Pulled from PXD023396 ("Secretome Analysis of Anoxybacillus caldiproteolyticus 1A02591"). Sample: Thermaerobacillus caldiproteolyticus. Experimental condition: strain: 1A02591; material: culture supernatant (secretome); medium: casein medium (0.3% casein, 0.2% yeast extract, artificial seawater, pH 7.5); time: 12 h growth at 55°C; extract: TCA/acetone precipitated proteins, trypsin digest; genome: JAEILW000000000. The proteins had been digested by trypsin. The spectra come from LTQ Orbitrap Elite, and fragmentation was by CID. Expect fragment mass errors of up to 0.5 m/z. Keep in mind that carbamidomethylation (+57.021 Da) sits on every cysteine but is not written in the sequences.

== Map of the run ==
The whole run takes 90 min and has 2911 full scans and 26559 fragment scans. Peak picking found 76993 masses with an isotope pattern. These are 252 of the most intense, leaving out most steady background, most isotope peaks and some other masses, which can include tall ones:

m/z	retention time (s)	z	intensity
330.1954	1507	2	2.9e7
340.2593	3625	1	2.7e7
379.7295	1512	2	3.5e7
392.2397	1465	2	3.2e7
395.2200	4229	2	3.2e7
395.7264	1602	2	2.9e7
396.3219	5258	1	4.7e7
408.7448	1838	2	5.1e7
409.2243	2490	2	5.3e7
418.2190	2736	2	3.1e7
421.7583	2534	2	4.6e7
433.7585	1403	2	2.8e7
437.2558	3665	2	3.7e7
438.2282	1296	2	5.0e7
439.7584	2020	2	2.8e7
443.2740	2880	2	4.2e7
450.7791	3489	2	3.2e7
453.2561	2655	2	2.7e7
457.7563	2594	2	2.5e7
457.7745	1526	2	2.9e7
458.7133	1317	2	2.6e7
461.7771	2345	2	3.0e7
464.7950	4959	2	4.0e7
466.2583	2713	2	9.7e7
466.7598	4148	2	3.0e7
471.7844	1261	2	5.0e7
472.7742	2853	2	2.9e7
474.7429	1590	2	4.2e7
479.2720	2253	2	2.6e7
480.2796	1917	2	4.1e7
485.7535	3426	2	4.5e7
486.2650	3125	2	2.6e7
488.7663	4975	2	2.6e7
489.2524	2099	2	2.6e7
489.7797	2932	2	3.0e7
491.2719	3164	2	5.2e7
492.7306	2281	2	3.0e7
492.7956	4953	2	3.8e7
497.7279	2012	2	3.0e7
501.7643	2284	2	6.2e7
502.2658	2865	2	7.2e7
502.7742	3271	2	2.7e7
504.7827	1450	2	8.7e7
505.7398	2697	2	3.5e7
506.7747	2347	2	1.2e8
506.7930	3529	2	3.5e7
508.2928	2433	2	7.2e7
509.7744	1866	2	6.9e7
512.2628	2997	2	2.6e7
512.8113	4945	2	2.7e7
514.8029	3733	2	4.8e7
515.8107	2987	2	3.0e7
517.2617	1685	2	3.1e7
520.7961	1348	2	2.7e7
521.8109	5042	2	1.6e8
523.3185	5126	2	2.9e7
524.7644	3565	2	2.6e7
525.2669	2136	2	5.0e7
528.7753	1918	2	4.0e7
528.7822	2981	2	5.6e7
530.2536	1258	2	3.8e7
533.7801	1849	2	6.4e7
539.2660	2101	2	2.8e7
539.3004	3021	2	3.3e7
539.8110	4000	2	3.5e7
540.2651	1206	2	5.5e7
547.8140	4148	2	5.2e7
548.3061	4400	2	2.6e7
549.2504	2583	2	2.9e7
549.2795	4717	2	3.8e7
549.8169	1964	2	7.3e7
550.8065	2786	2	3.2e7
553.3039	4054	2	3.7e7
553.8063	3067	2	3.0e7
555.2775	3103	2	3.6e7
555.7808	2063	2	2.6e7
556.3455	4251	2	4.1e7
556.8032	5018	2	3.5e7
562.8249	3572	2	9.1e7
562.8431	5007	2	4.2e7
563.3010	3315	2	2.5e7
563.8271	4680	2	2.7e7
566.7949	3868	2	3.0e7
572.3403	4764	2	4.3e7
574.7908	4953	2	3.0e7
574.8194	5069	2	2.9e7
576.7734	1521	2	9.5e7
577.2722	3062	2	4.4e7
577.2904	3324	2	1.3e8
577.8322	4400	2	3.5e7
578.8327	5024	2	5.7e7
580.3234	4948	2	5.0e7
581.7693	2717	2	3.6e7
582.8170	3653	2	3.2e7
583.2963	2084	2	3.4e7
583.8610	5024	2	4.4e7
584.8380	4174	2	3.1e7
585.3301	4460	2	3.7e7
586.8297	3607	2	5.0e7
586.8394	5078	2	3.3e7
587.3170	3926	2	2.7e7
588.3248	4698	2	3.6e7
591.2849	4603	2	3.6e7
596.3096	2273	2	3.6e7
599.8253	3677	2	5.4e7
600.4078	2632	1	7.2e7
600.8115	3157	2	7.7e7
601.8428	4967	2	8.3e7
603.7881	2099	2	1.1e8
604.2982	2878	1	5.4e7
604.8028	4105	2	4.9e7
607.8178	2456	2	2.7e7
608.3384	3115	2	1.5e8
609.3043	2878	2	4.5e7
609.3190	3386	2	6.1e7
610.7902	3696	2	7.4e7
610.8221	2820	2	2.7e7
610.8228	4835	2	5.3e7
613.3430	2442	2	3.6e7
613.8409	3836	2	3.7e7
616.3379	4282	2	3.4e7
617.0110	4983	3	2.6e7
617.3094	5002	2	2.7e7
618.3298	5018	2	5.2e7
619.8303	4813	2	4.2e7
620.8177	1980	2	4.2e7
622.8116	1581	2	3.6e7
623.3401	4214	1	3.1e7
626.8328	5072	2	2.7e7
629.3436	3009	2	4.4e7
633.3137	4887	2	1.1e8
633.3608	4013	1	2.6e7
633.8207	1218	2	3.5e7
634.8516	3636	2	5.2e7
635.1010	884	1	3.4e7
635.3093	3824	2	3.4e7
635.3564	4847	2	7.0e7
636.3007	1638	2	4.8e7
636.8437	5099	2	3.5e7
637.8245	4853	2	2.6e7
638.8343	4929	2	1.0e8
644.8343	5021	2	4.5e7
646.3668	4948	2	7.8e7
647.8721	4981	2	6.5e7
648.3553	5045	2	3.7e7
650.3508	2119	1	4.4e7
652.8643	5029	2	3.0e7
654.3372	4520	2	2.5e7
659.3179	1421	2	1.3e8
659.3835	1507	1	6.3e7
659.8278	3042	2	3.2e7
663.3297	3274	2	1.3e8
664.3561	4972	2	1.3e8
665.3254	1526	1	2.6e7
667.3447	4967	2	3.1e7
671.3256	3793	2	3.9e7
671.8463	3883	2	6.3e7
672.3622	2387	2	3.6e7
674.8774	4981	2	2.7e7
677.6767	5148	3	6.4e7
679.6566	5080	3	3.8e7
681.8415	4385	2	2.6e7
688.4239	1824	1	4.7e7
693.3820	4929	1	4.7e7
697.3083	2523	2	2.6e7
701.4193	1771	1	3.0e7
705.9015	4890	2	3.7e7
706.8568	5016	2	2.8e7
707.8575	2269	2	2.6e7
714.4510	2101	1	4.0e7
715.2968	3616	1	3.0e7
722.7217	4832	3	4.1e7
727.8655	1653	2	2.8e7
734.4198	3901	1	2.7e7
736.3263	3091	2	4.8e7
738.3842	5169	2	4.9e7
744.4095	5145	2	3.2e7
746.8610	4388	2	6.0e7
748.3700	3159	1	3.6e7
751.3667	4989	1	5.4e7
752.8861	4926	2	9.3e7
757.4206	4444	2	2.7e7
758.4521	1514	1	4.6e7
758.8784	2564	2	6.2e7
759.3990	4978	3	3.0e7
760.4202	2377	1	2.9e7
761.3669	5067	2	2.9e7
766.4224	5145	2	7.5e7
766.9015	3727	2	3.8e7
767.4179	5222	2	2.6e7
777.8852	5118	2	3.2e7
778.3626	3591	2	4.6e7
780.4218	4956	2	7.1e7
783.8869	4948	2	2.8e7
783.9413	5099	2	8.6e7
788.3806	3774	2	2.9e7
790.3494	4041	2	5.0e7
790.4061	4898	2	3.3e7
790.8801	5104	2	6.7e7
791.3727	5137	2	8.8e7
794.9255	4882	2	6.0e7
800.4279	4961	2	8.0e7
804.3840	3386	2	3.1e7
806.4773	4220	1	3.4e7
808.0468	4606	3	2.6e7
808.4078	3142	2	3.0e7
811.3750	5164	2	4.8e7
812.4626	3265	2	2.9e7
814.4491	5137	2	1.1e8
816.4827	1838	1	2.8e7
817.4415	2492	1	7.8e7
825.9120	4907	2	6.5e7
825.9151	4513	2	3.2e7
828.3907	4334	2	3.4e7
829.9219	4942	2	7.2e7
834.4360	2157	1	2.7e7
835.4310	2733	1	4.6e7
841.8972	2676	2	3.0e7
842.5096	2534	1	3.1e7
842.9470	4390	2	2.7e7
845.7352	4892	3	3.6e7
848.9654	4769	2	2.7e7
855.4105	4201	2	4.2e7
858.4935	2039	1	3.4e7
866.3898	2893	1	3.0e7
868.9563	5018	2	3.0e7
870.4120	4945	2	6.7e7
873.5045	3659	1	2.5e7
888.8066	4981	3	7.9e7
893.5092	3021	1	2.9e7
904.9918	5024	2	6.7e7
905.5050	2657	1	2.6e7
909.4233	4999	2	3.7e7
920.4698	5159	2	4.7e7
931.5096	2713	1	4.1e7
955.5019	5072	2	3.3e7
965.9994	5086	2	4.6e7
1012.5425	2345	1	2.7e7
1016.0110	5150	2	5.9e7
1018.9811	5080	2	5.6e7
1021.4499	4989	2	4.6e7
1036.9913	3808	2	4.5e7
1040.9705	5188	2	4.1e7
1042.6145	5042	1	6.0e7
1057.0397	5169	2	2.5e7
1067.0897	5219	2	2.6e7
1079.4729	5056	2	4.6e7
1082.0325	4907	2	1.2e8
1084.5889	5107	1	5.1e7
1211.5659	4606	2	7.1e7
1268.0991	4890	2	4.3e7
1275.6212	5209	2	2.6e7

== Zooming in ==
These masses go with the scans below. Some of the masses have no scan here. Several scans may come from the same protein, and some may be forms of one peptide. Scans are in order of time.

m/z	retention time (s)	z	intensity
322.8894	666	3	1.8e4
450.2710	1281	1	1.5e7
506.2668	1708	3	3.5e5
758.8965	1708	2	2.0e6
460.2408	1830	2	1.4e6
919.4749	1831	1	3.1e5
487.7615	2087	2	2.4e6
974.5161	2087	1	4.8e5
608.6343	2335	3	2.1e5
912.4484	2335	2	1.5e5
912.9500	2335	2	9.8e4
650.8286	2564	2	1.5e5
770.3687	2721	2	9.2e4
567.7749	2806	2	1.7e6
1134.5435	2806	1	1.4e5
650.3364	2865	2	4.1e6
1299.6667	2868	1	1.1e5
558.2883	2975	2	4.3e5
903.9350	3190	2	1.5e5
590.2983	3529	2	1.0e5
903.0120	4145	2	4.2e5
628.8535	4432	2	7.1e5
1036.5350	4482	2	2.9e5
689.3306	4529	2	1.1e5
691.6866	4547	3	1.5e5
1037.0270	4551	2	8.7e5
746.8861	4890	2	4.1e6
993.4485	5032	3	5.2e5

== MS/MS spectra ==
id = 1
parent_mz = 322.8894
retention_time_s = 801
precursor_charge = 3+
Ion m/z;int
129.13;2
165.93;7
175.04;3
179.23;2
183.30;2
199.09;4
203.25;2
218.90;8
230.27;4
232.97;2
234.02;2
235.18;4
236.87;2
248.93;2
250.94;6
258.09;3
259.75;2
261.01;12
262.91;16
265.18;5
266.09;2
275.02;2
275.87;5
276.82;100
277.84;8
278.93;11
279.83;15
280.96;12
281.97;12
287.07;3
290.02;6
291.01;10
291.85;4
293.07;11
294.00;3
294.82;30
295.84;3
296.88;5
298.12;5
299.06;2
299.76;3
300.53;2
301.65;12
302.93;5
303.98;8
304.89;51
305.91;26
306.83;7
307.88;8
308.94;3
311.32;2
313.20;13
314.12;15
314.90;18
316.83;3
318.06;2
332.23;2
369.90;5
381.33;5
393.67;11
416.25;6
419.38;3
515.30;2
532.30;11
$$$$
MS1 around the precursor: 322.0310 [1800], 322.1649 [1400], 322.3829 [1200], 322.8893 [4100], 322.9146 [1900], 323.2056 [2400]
Assignments: nothing assigned
Peptide call: no confident match

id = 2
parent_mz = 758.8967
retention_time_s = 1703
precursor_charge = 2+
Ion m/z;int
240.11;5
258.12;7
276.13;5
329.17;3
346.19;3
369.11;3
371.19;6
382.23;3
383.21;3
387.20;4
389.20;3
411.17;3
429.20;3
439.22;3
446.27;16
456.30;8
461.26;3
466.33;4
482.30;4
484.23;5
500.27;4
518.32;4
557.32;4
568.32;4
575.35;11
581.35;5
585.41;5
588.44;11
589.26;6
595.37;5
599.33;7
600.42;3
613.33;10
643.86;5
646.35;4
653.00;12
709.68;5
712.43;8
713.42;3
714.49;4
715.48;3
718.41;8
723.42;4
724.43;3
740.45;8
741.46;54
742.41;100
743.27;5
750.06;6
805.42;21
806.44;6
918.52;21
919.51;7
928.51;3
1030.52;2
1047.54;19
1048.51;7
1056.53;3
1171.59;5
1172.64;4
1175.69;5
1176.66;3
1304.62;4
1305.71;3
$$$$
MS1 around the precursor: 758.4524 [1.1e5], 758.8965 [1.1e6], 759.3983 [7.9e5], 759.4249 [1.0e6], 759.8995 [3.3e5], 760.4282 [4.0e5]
Assignments: y3 = 346.19, y4 = 461.26, y6 = 718.41, y7 = 805.42, y8 = 918.52, y9 = 1047.54, y10 = 1175.69, y10^2 = 588.44, y11 = 1304.62, y11^2 = 653.00, b5 = 599.33, b6 = 712.43, b8 = 928.51, b9 = 1056.53, b10 = 1171.59, y3-17 = 329.17, y9-17 = 1030.52, b5-18 = 581.35, p-18^2 = 750.06, b5 isotope = 600.42, b6 isotope = 713.42, y7 isotope = 806.44, y8 isotope = 919.51, y9 isotope = 1048.51, b10 isotope = 1172.64, y10 isotope = 1176.66, y11 isotope = 1305.71
Peptide call: VIEKELSEQDQAK
Est. probability: 0.99
Other contenders: none
From: ATP synthase subunit b (atpF, A0A7W0BXY8, Thermaerobacillus caldiproteolyticus)

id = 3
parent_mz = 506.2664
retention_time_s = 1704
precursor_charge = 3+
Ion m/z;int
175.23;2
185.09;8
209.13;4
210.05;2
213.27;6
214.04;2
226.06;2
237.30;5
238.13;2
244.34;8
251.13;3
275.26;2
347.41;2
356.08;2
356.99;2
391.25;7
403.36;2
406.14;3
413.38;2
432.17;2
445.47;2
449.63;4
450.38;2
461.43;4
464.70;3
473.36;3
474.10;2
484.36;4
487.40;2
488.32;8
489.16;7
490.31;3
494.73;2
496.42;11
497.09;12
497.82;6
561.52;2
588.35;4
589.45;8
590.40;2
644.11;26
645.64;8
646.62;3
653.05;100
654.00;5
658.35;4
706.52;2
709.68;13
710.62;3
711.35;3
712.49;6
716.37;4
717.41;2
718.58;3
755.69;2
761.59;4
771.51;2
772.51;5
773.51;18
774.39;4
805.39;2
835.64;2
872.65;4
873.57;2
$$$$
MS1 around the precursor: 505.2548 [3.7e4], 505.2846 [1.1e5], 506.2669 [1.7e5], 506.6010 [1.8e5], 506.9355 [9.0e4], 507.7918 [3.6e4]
The same neutral mass as scan 2, at another charge and at about the same time. The peaks in common include that scan's b6, y4, y6 and y11^2.
Assignments: y4 = 461.43, y5 = 589.45, y6 = 718.58, y11^2 = 653.05, y12^2 = 709.68, b2 = 213.27, b6 = 712.49, y11-18^2 = 644.11, y5 isotope = 590.40
Peptide call: VIEKELSEQDQAK
Est. probability: 0.99
Other contenders: none
From: ATP synthase subunit b (atpF, A0A7W0BXY8, Thermaerobacillus caldiproteolyticus)

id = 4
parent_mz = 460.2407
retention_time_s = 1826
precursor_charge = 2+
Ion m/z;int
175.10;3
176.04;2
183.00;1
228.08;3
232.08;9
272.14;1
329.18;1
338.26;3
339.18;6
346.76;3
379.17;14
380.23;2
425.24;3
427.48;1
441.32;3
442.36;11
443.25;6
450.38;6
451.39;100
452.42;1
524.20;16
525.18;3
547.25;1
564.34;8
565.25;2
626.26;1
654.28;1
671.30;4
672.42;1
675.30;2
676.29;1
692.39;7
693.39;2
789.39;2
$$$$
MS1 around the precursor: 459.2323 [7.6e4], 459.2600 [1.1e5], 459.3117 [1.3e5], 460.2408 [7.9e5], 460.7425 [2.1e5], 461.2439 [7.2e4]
Assignments: y1 = 175.10, y2 = 232.08, y3 = 379.17, y5 = 564.34, y6 = 692.39, y6^2 = 346.76, b2 = 228.08, b3-18 = 338.26, b3-17 = 339.18, b5-17 = 524.20, b6-17 = 671.30, p-18^2 = 451.39, y3 isotope = 380.23, b5-17 isotope = 525.18, y5 isotope = 565.25, b6-17 isotope = 672.42, y6 isotope = 693.39
Peptide call: QVQNAFGR
Est. probability: 0.99
Other contenders: none
From: Putative damage-inducible protein DinB (HNR31_002236, A0A7V9Z7G4, Thermaerobacillus caldiproteolyticus)

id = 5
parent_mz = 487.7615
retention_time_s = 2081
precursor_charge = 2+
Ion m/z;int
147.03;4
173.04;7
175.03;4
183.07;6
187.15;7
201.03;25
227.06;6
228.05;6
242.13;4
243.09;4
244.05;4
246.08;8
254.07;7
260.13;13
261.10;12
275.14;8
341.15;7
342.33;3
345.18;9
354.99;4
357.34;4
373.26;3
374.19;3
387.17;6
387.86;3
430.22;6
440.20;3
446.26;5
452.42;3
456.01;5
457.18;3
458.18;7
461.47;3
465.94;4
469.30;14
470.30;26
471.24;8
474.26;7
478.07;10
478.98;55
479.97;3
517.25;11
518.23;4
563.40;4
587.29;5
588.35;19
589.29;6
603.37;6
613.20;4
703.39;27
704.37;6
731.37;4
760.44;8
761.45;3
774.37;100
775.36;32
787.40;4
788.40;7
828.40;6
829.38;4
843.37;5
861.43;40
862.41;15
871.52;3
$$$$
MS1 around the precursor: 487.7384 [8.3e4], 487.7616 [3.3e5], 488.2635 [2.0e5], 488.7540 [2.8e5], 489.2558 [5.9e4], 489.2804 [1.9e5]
Assignments: y1 = 147.03, y2 = 246.08, y4 = 446.26, y5 = 517.25, y6 = 588.35, y7 = 703.39, y8 = 774.37, y9 = 861.43, b2 = 201.03, b4 = 387.17, b5 = 458.18, b9 = 828.40, y9-18 = 843.37, b2-18 = 183.07, b3-18 = 254.07, b5-18 = 440.20, a2 = 173.04, a3 = 244.05, a5 = 430.22, p-18^2 = 478.98, y5 isotope = 518.23, y6 isotope = 589.29, y7 isotope = 704.37, y8 isotope = 775.36, b9 isotope = 829.38, y9 isotope = 862.41
Peptide call: ISADAAEAVK
Est. probability: 0.99
Other contenders: none
From: Putative damage-inducible protein DinB (HNR31_002236, A0A7V9Z7G4, Thermaerobacillus caldiproteolyticus)

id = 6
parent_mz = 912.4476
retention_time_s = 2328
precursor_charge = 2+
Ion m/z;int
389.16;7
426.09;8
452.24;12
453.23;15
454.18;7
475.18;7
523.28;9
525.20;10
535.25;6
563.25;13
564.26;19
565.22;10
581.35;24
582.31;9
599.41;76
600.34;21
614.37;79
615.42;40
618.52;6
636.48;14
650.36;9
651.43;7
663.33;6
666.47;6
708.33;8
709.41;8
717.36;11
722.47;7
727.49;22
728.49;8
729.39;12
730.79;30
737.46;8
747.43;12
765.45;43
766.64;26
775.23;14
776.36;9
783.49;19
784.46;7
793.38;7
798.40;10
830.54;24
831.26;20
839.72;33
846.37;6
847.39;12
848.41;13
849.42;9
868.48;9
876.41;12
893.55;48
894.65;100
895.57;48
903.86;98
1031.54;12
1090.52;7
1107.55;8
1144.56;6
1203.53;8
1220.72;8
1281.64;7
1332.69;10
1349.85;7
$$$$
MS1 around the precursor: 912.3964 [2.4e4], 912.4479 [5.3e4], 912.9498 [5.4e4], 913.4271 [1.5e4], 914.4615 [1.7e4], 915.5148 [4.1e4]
Assignments: y4 = 475.18, y6 = 717.36, y9 = 1031.54, y10 = 1144.56, y11 = 1281.64, y14^2 = 848.41, b6 = 793.38, b9 = 1107.55, b10 = 1220.72, b11 = 1349.85, b4-18 = 525.20, b5-17 = 663.33, b7-17 = 847.39, b9-17 = 1090.52, b10-17 = 1203.53, b11-17 = 1332.69, a6 = 765.45, b6-18 or b13^2 = 775.23, b14^2 or y14-18^2 = 839.72, p-18^2 = 903.86
Peptide call: QREEHIANEIEQAEK
Est. probability: 0.99
Other contenders: none
From: ATP synthase subunit b (atpF, A0A7W0BXY8, Thermaerobacillus caldiproteolyticus)

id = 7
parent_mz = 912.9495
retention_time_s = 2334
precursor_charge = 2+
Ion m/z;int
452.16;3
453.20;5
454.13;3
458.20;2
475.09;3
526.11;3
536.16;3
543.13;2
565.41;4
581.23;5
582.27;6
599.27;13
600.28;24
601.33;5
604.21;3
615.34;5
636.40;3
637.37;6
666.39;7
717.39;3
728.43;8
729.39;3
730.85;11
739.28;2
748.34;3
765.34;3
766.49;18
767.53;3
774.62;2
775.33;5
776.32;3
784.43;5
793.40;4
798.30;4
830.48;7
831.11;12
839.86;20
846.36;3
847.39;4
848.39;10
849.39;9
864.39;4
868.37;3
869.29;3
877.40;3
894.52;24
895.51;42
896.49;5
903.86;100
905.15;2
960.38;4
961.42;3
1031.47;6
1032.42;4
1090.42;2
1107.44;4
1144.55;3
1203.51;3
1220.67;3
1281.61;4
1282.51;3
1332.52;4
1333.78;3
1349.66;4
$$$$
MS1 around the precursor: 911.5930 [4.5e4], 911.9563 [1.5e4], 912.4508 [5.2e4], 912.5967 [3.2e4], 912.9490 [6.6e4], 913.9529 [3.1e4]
Assignments: y5 = 604.21, y6 = 717.39, y9 = 1031.47, y10 = 1144.55, y11 = 1281.61, y14^2 = 848.39, b4 = 543.13, b6 = 793.40, b7 = 864.39, b9 = 1107.44, b10 = 1220.67, b11 = 1349.66, y4-17 = 458.20, b4-17 = 526.11, b6-18 = 775.33, b7-17 = 847.39, b9-17 = 1090.42, b10-17 = 1203.51, b11-17 = 1332.52, a6 = 765.34, p-18^2 = 903.86, y9 isotope = 1032.42, y11 isotope = 1282.51
Peptide call: QREEHIANEIEQAEK via the M+1 peak
Est. probability: 0.99
Other contenders: none
From: ATP synthase subunit b (atpF, A0A7W0BXY8, Thermaerobacillus caldiproteolyticus)

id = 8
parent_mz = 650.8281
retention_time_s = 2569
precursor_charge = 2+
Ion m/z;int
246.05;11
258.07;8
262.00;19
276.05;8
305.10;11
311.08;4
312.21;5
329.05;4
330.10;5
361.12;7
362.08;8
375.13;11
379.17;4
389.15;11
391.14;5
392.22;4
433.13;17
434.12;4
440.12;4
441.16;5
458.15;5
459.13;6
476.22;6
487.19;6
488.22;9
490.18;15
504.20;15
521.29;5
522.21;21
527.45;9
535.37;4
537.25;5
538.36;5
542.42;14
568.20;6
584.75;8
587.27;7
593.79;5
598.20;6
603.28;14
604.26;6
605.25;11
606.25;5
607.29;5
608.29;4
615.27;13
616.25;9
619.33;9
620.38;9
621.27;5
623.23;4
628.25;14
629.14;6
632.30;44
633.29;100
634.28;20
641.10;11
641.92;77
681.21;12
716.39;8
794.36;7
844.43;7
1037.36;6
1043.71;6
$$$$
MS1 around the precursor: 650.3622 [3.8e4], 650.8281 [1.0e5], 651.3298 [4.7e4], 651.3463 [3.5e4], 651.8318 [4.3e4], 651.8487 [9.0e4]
Assignments: y2 = 246.05, y3 = 361.12, y4 = 490.18, y5 = 603.28, y6 = 716.39, y7 = 844.43, y9^2 = 522.21, b2 = 258.07, b3 = 329.05, b3-18 = 311.08, b3-17 = 312.21, b4-17 = 440.12, b5-17 = 568.20, b6-17 = 681.21, b7-17 = 794.36, b9-18 = 1037.36, p-18^2 = 641.92, y5 isotope = 604.26
Peptide call: QEAQQLIEN(deam)AR
Est. probability: 0.98
Other contenders: none
From: ATP synthase subunit b (atpF, A0A7W0BXY8, Thermaerobacillus caldiproteolyticus)

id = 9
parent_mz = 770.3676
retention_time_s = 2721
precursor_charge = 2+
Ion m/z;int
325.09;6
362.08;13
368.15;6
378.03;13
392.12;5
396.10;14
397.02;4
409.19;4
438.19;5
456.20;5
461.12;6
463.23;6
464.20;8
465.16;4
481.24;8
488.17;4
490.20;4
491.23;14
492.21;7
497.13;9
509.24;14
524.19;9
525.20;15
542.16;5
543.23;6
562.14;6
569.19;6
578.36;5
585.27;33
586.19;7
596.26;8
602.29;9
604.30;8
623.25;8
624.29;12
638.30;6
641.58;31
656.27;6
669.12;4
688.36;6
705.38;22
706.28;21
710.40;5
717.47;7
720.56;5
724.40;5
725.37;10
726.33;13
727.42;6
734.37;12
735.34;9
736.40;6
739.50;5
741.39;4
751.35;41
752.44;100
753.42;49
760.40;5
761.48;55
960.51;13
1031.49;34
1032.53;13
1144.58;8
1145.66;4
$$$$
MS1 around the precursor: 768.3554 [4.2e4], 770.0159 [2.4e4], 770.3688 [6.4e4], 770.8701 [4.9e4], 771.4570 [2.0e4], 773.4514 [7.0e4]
Compared with scan 6, the neutral mass is about 284.16 Da lighter. Recurring here: scan 6's y6, y9 and y10. Moved by the same mass: that scan's b6 to 509.24 (b4 here).
Assignments: y5 = 604.30, y6 = 717.47, y8 = 960.51, y9 = 1031.49, y10 = 1144.58, y11^2 = 641.58, b3 = 396.10, b4 = 509.24, b3-18 = 378.03, b4-18 = 491.23, b5-18 = 562.14, a3 = 368.15, a4 = 481.24, p-18^2 = 761.48, b3 isotope = 397.02, y9 isotope = 1032.53, y10 isotope = 1145.66
Peptide call: EEHIANEIEQAEK
Est. probability: 0.98
Other contenders: none
From: ATP synthase subunit b (atpF, A0A7W0BXY8, Thermaerobacillus caldiproteolyticus)

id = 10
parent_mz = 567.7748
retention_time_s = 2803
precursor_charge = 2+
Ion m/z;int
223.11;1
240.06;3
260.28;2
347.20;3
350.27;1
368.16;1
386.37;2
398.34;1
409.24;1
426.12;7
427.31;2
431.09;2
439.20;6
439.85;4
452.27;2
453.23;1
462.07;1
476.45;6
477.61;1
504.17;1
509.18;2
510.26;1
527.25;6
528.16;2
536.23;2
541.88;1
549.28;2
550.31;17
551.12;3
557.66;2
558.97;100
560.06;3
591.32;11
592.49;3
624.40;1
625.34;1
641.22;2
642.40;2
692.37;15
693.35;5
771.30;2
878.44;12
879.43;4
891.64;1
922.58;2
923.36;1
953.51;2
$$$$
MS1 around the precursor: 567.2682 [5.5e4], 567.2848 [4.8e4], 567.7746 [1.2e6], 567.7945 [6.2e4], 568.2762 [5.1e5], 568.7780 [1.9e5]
Assignments: y3 = 347.20, y5 = 591.32, y6 = 692.37, y7 = 878.44, y7^2 = 439.85, b2-17 = 240.06, b3-17 = 426.12, b4-17 = 527.25, b5-17 = 642.40, p-18^2 = 558.97, b3-17 isotope = 427.31, b4-17 isotope = 528.16, y5 isotope = 592.49, y6 isotope = 693.35, y7 isotope = 879.43
Peptide call: QQWTDESLK
Est. probability: 0.99
Other contenders: none
From: Putative damage-inducible protein DinB (HNR31_002236, A0A7V9Z7G4, Thermaerobacillus caldiproteolyticus)

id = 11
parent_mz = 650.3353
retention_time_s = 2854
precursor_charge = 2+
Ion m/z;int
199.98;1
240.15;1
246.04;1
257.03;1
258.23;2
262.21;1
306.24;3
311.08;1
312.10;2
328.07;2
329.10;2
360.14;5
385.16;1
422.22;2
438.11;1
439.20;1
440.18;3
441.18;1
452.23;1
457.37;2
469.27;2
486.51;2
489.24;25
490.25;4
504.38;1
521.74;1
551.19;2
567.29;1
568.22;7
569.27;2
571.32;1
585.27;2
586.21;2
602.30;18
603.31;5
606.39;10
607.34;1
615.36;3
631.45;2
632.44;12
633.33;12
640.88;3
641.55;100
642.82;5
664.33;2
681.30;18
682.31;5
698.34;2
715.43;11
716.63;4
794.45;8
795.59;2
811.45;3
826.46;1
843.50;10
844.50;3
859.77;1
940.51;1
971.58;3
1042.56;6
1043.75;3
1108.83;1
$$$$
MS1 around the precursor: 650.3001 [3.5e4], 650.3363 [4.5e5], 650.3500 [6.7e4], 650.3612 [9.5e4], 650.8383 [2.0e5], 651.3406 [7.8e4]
Assignments: y3 = 360.14, y4 = 489.24, y5 = 602.30, y6 = 715.43, y7 = 843.50, y7^2 = 422.22, y8 = 971.58, y9 = 1042.56, b3 = 329.10, b7 = 811.45, b3-17 = 312.10, b4-17 = 440.18, b5-17 = 568.22, b6-17 = 681.30, b7-17 = 794.45, p-18^2 = 641.55, y4 isotope = 490.25, b5-17 isotope = 569.27, y5 isotope = 603.31, b6-17 isotope = 682.31, y6 isotope = 716.63, b7-17 isotope = 795.59, y7 isotope = 844.50, y9 isotope = 1043.75
Peptide call: QEAQQLIENAR
Est. probability: 0.99
Other contenders: none
From: ATP synthase subunit b (atpF, A0A7W0BXY8, Thermaerobacillus caldiproteolyticus)

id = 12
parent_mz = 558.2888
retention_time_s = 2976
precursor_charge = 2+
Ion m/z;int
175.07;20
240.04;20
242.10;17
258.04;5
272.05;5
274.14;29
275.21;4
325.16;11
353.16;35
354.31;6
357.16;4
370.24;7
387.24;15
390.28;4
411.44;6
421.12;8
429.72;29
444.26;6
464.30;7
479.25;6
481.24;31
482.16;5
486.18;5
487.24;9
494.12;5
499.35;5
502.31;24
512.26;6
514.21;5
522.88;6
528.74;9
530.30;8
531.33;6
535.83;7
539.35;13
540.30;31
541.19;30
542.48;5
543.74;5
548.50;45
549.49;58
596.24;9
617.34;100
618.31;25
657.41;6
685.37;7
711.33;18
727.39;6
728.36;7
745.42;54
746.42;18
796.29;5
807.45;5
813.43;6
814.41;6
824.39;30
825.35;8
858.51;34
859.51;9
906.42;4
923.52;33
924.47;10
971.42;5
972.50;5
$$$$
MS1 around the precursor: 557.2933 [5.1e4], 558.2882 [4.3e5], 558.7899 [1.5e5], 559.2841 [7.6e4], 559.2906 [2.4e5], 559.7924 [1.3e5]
Assignments: y1 = 175.07, y2 = 274.14, y3 = 387.24, y4 = 502.31, y5 = 617.34, y6 = 745.42, y7 = 858.51, y7^2 = 429.72, b2 = 258.04, b4 = 499.35, y3-17 = 370.24, y6-18 = 727.39, y6-17 = 728.36, b2-18 = 240.04, b3-18 = 353.16, b4-18 = 481.24, b5-18 = 596.24, b6-18 = 711.33, b7-18 = 824.39, b8-18 = 923.52, a7 = 814.41, p-18^2 = 549.49, y5 isotope = 618.31, y6 isotope = 746.42, y7 isotope = 859.51
Peptide call: EQLQDDIVR
Est. probability: 0.99
Other contenders: none
From: Quaternary amine transport ATP-binding protein (HNR31_003632, A0A7V9ZA65, Thermaerobacillus caldiproteolyticus)

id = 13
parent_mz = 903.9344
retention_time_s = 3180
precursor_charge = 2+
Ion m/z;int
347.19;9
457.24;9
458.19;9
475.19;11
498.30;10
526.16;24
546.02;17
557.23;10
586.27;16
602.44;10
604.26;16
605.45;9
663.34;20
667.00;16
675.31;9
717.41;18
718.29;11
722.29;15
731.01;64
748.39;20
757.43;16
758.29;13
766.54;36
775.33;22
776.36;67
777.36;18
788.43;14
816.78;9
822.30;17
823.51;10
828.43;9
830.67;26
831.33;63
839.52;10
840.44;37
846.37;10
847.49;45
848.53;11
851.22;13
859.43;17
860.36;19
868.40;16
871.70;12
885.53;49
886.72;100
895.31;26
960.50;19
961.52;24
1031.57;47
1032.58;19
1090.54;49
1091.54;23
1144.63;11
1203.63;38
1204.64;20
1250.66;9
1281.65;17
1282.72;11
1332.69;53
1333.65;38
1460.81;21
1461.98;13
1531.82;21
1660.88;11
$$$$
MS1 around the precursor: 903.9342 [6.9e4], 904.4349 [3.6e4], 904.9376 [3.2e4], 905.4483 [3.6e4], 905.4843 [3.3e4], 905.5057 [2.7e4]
Against scan 6, the neutral mass is about 17.03 Da lighter. Recurring here: that scan's y4, y6, y9, y10 and y11. Moved by the same mass: that scan's b6 to 776.36, b9 to 1090.54, b10 to 1203.63, b11 to 1332.69.
Assignments: y3 = 347.19, y4 = 475.19, y5 = 604.26, y6 = 717.41, y7 = 846.37, y8 = 960.50, y9 = 1031.57, y10 = 1144.63, y11 = 1281.65, b4 = 526.16, b5 = 663.34, b6 = 776.36, b7 = 847.49, b8 = 961.52, b9 = 1090.54, b9^2 = 546.02, b10 = 1203.63, b10^2 = 602.44, b11 = 1332.69, b11^2 = 667.00, b12 = 1460.81, b12^2 = 731.01, b13 = 1531.82, b13^2 = 766.54, b14 = 1660.88, y4-18 = 457.24, y5-18 = 586.27, y7-18 = 828.43, a4 = 498.30, a6 = 748.39, b6 isotope = 777.36, y9 isotope = 1032.58, b9 isotope = 1091.54, b10 isotope = 1204.64, y11 isotope = 1282.72, b11 isotope = 1333.65, b12 isotope = 1461.98
Peptide call: (pyro)-QREEHIANEIEQAEK
Est. probability: 0.99
Other contenders: none
From: ATP synthase subunit b (atpF, A0A7W0BXY8, Thermaerobacillus caldiproteolyticus)

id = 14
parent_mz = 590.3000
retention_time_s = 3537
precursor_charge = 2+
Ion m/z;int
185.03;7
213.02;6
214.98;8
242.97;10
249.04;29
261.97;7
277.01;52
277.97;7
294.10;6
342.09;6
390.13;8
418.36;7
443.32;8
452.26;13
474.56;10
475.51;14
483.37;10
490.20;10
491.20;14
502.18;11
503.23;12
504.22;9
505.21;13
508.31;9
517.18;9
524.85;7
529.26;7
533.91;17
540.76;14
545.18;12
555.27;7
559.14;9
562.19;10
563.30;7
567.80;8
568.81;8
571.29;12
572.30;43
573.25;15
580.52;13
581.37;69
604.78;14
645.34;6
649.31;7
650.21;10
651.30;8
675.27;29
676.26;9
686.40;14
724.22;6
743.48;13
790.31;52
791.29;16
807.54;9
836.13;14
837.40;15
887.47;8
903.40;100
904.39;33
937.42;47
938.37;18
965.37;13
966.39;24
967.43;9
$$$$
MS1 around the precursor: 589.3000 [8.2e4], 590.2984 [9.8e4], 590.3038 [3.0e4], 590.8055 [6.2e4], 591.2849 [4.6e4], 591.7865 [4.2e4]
Assignments: y2 = 261.97, y4 = 490.20, y6 = 675.27, y7 = 790.31, y8 = 903.40, y8^2 = 452.26, y9^2 = 533.91, b2 = 277.01, b3 = 390.13, b4 = 505.21, b5 = 562.19, y8-18^2 = 443.32, y9-18^2 = 524.85, a2 = 249.04, p-18^2 = 581.37, y6 isotope = 676.26, y7 isotope = 791.29, y8 isotope = 904.39
Peptide call: IYIDGQDISR
Est. probability: 0.90
Other contenders: none
From: Quaternary amine transport ATP-binding protein (HNR31_003632, A0A7V9ZA65, Thermaerobacillus caldiproteolyticus)

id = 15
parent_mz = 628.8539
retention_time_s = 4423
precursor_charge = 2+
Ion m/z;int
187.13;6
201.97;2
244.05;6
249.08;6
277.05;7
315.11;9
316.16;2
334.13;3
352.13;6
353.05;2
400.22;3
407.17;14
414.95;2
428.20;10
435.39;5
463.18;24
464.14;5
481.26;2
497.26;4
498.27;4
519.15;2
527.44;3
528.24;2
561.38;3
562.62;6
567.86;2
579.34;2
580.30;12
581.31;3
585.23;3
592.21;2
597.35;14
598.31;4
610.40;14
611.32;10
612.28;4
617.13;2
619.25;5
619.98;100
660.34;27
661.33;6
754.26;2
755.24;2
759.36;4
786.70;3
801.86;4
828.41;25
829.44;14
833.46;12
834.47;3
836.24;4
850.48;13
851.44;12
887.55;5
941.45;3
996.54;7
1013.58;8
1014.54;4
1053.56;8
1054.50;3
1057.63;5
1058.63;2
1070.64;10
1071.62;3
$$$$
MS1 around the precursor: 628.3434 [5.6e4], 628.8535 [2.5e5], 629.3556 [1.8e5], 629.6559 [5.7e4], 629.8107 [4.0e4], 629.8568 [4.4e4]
Assignments: y2 = 187.13, y3 = 244.05, y4 = 407.17, y7 = 660.34, y8 = 759.36, y9 = 887.55, y11 = 1057.63, b6 = 597.35, b9 = 850.48, b10 = 1013.58, b11 = 1070.64, b4-18 = 352.13, b5-17 = 481.26, b6-18 = 579.34, b6-17 = 580.30, b9-17 = 833.46, b10-17 = 996.54, b11-17 = 1053.56, p-18^2 = 619.98, b4-18 isotope = 353.05, b6-17 isotope = 581.31, b6 isotope = 598.31, y7 isotope = 661.33, b9-17 isotope = 834.47, b10 isotope = 1014.54, b11-17 isotope = 1054.50, y11 isotope = 1058.63, b11 isotope = 1071.62
Peptide call: QAGLKVPGVYGPA
Est. probability: 0.99
Other contenders: none
From: Putative damage-inducible protein DinB (HNR31_002236, A0A7V9Z7G4, Thermaerobacillus caldiproteolyticus)

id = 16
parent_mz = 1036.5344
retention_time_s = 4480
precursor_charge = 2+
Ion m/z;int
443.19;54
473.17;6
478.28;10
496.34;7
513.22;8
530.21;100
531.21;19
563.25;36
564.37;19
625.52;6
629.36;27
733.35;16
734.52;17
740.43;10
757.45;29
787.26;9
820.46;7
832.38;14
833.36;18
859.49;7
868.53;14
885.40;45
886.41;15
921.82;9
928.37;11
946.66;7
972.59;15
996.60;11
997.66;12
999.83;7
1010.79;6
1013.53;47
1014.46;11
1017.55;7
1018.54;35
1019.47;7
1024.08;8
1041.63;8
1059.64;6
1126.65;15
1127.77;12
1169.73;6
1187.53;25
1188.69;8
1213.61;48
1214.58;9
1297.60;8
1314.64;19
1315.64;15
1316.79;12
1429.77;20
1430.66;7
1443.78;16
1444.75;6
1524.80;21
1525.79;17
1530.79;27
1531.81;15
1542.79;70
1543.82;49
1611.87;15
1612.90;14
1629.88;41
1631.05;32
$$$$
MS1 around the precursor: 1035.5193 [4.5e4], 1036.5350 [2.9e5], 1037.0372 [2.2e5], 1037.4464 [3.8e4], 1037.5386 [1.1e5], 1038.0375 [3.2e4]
Assignments: y4 = 443.19, y5 = 530.21, y6 = 629.36, y7 = 757.45, y8 = 885.40, y9 = 1013.53, y10 = 1126.65, y11 = 1213.61, y12 = 1314.64, y13 = 1429.77, y14 = 1530.79, b8 = 859.49, b9 = 946.66, b10 = 1059.64, b11 = 1187.53, b13 = 1443.78, b14 = 1542.79, b15 = 1629.88, y5-17 = 513.22, b6-18 = 625.52, b7-18 = 740.43, b9-18 = 928.37, b10-18 = 1041.63, b11-18 = 1169.73, b14-18 = 1524.80, b15-18 = 1611.87, y12-17 or b12-18 = 1297.60, y5 isotope = 531.21, y8 isotope = 886.41, y9 isotope = 1014.46, y10 isotope = 1127.77, b11 isotope = 1188.69, y11 isotope = 1214.58, y13 isotope = 1430.66, b13 isotope = 1444.75, y14 isotope = 1531.81, b14 isotope = 1543.82, b15-18 isotope = 1612.90, b15 isotope = 1631.05
Peptide call: VLDTLTDTSLQQQVSPNGR
Est. probability: 0.99
Other contenders: none
From: Putative damage-inducible protein DinB (HNR31_002236, A0A7V9Z7G4, Thermaerobacillus caldiproteolyticus)

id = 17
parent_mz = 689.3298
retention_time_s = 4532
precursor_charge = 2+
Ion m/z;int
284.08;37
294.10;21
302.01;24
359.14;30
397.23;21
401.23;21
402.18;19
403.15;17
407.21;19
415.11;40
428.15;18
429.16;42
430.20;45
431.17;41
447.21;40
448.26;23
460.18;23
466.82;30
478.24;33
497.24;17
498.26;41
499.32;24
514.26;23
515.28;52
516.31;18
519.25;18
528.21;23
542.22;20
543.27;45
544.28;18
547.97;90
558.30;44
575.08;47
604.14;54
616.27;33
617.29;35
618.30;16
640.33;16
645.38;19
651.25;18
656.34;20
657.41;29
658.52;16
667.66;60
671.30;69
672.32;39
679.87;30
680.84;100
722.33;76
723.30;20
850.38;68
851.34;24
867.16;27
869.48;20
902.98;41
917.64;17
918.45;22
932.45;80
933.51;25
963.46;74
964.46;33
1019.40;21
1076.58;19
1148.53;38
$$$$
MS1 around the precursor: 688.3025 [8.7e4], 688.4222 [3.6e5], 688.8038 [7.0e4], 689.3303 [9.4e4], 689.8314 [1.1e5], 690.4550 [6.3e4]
Assignments: y3 = 359.14, y4 = 460.18, y6 = 722.33, y7 = 850.38, y8 = 963.46, y9 = 1076.58, b3 = 302.01, b4 = 415.11, b5 = 528.21, b6 = 656.34, b8 = 918.45, b9 = 1019.40, b3-18 = 284.08, b4-18 = 397.23, y6 isotope = 723.30, y7 isotope = 851.34, y8 isotope = 964.46
Peptide call: DGEIIQFDTPDK
Est. probability: 0.99
Other contenders: none
From: Quaternary amine transport ATP-binding protein (HNR31_003632, A0A7V9ZA65, Thermaerobacillus caldiproteolyticus)

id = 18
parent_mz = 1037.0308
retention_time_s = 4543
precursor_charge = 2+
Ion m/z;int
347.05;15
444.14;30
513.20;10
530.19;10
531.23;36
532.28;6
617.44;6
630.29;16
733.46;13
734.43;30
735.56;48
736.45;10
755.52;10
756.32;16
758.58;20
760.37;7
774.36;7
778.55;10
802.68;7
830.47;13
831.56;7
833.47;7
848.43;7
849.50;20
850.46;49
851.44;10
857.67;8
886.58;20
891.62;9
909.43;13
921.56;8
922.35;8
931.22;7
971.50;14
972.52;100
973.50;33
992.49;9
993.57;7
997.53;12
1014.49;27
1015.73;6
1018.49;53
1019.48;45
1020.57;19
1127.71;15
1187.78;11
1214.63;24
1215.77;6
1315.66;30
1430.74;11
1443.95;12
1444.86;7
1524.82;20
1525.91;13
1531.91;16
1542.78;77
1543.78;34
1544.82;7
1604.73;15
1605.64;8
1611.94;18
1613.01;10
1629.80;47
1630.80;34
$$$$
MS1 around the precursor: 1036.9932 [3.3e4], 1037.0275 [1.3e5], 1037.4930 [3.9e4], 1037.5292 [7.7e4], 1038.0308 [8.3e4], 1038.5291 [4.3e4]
Assignments: y3 = 347.05, y4 = 444.14, y5 = 531.23, y6 = 630.29, y8 = 886.58, y9 = 1014.49, y10 = 1127.71, y11 = 1214.63, y13 = 1430.74, y14 = 1531.91, y17^2 = 931.22, b14 = 1542.78, b15 = 1629.80, y5-18 = 513.20, y9-17 = 997.53, b14-18 = 1524.82, y12 or b12 = 1315.66, y5 isotope = 532.28, y11 isotope = 1215.77, b14-18 isotope = 1525.91, b14 isotope = 1543.78, b15 isotope = 1630.80
Peptide call: VLDTLTDTSLQQQVSPN(deam)GR
Est. probability: 0.95
Other contenders: none
From: Putative damage-inducible protein DinB (HNR31_002236, A0A7V9Z7G4, Thermaerobacillus caldiproteolyticus)

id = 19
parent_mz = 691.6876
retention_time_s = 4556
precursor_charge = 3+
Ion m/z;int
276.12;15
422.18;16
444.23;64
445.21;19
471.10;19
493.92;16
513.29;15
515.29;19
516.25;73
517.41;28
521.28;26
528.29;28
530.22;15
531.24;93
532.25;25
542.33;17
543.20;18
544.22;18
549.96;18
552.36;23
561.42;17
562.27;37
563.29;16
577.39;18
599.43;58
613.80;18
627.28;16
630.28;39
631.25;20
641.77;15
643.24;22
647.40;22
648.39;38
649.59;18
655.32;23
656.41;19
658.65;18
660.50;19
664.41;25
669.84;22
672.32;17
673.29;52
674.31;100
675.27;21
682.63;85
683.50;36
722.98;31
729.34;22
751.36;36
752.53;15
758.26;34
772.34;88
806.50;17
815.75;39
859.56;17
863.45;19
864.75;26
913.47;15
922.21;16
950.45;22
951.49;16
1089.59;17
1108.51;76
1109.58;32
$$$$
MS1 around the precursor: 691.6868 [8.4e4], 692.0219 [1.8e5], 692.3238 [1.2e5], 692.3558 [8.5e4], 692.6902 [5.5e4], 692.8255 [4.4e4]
The same neutral mass as scan 18, in a different charge state and at about the same time. The peaks in common include that scan's y4, y5 and y6.
Assignments: y4 = 444.23, y5 = 531.24, y6 = 630.28, y7 = 758.26, b5 = 542.33, b6 = 643.24, b10^2 = 530.22, b14^2 = 772.34, b15^2 = 815.75, b18^2 = 950.45, b10-18^2 = 521.28, b15-18^2 = 806.50, y12^2 or b12^2 = 658.65, y4 isotope = 445.21, y5 isotope = 532.25, y6 isotope = 631.25
Peptide call: VLDTLTDTSLQQQVSPN(deam)GR
Est. probability: 0.85
Other contenders: other [0.15]
From: Putative damage-inducible protein DinB (HNR31_002236, A0A7V9Z7G4, Thermaerobacillus caldiproteolyticus)

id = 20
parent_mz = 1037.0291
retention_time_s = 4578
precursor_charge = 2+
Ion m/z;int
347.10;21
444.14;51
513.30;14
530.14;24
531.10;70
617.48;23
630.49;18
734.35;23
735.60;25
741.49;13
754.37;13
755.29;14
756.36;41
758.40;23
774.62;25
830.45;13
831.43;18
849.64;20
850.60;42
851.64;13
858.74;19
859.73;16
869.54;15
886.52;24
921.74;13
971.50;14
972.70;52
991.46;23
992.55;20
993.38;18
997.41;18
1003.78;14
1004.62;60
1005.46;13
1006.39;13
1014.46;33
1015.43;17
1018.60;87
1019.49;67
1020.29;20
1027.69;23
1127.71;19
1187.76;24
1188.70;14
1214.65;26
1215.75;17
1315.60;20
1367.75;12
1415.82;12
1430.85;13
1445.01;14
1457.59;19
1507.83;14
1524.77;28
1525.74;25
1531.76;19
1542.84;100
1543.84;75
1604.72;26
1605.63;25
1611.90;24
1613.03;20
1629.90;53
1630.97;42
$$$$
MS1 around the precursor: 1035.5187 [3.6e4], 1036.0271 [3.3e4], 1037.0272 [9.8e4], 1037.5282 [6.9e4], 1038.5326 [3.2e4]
Same neutral mass as scan 19, in a different charge state and at about the same time. The peaks in common include scan 19's y4, y5 and y6.
Assignments: y3 = 347.10, y4 = 444.14, y5 = 531.10, y6 = 630.49, y8 = 886.52, y9 = 1014.46, y10 = 1127.71, y11 = 1214.65, y13 = 1430.85, y14 = 1531.76, b11 = 1187.76, b14 = 1542.84, b15 = 1629.90, y5-18 = 513.30, y8-17 = 869.54, b14-18 = 1524.77, b15-18 = 1611.90, a8 = 831.43, y7 or b7 = 758.40, y12 or b12 = 1315.60, y9 isotope = 1015.43, b11 isotope = 1188.70, y11 isotope = 1215.75, b14-18 isotope = 1525.74, b14 isotope = 1543.84, b15-18 isotope = 1613.03, b15 isotope = 1630.97
Peptide call: VLDTLTDTSLQQQVSPN(deam)GR
Est. probability: 0.90
Other contenders: none
From: Putative damage-inducible protein DinB (HNR31_002236, A0A7V9Z7G4, Thermaerobacillus caldiproteolyticus)

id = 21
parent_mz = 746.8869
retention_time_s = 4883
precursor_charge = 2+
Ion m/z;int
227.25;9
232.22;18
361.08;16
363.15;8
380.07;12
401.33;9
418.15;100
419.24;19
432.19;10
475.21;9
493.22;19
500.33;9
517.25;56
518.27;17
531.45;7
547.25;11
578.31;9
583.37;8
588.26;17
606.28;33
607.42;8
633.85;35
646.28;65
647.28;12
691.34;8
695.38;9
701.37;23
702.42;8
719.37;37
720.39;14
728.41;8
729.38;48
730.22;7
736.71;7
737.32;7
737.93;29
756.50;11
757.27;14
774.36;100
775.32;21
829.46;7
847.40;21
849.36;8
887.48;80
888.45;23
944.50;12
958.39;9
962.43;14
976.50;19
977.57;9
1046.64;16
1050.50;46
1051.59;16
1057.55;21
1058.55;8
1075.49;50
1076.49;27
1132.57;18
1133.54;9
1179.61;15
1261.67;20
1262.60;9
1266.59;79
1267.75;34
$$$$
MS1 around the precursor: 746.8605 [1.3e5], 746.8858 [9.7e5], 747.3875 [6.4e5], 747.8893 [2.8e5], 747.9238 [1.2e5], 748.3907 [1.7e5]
Assignments: y2 = 232.22, y3 = 361.08, y4 = 418.15, y5 = 517.25, y6 = 646.28, y7 = 774.36, y8 = 887.48, y9 = 1050.50, y10 = 1179.61, y11 = 1266.59, y11^2 = 633.85, b2 = 227.25, b5 = 606.28, b6 = 719.37, b7 = 847.40, b8 = 976.50, b9 = 1075.49, b10 = 1132.57, b11 = 1261.67, b5-18 = 588.26, b6-18 = 701.37, b7-18 = 829.46, b8-18 = 958.39, b9-18 = 1057.55, a5 = 578.31, a6 = 691.34, p-18^2 = 737.93, y4 isotope = 419.24, y5 isotope = 518.27, b5 isotope = 607.42, y6 isotope = 647.28, b6-18 isotope = 702.42, b6 isotope = 720.39, y7 isotope = 775.32, y8 isotope = 888.45, b8 isotope = 977.57, y9 isotope = 1051.59, b9 isotope = 1076.49, b10 isotope = 1133.54, b11 isotope = 1262.60, y11 isotope = 1267.75
Peptide call: LISEYIQEVGEGR
Est. probability: 0.99
Other contenders: none
From: ATP synthase subunit b (atpF, A0A7W0BXY8, Thermaerobacillus caldiproteolyticus)

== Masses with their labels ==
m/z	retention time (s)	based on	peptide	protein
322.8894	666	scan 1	unknown	-
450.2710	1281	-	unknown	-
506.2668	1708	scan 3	VIEKELSEQDQAK	atpF
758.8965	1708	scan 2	VIEKELSEQDQAK	atpF
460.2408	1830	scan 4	QVQNAFGR	Putative damage-inducible protein DinB (A0A7V9Z7G4)
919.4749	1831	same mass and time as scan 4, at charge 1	QVQNAFGR	Putative damage-inducible protein DinB (A0A7V9Z7G4)
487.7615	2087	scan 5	ISADAAEAVK	Putative damage-inducible protein DinB (A0A7V9Z7G4)
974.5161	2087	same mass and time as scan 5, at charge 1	ISADAAEAVK	Putative damage-inducible protein DinB (A0A7V9Z7G4)
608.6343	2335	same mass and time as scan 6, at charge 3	QREEHIANEIEQAEK	atpF
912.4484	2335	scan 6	QREEHIANEIEQAEK	atpF
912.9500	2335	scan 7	QREEHIANEIEQAEK via the M+1 peak	atpF
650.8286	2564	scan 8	QEAQQLIEN(deam)AR	atpF
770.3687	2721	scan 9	EEHIANEIEQAEK	atpF
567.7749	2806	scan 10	QQWTDESLK	Putative damage-inducible protein DinB (A0A7V9Z7G4)
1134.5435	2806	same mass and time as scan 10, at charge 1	QQWTDESLK	Putative damage-inducible protein DinB (A0A7V9Z7G4)
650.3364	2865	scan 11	QEAQQLIENAR	atpF
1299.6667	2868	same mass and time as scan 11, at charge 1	QEAQQLIENAR	atpF
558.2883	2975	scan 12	EQLQDDIVR	Quaternary amine transport ATP-binding protein (A0A7V9ZA65)
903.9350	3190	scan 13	(pyro)-QREEHIANEIEQAEK	atpF
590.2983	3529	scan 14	IYIDGQDISR	Quaternary amine transport ATP-binding protein (A0A7V9ZA65)
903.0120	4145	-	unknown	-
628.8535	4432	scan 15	QAGLKVPGVYGPA	Putative damage-inducible protein DinB (A0A7V9Z7G4)
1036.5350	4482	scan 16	VLDTLTDTSLQQQVSPNGR	Putative damage-inducible protein DinB (A0A7V9Z7G4)
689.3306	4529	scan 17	DGEIIQFDTPDK	Quaternary amine transport ATP-binding protein (A0A7V9ZA65)
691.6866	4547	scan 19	VLDTLTDTSLQQQVSPN(deam)GR	Putative damage-inducible protein DinB (A0A7V9Z7G4)
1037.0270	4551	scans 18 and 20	VLDTLTDTSLQQQVSPN(deam)GR	Putative damage-inducible protein DinB (A0A7V9Z7G4)
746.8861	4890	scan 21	LISEYIQEVGEGR	atpF
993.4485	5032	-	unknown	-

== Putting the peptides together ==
- Scans 2, 3, 6, 7, 8, 9, 11, 13 and 21: 5 peptides of ATP synthase subunit b (atpF, A0A7W0BXY8, Thermaerobacillus caldiproteolyticus). These scans cover residues 58-72, 93-103 and 158-183 of its 183 residues.
- Scans 4, 5, 10, 15, 16, 18, 19 and 20: 5 peptides of Putative damage-inducible protein DinB (HNR31_002236, A0A7V9Z7G4, Thermaerobacillus caldiproteolyticus). These scans cover residues 22-40, 87-113 and 141-153 of its 167 residues.
- Scans 12, 14 and 17: 3 peptides of Quaternary amine transport ATP-binding protein (HNR31_003632, A0A7V9ZA65, Thermaerobacillus caldiproteolyticus). These scans cover residues 59-68, 173-181 and 212-223 of its 374 residues.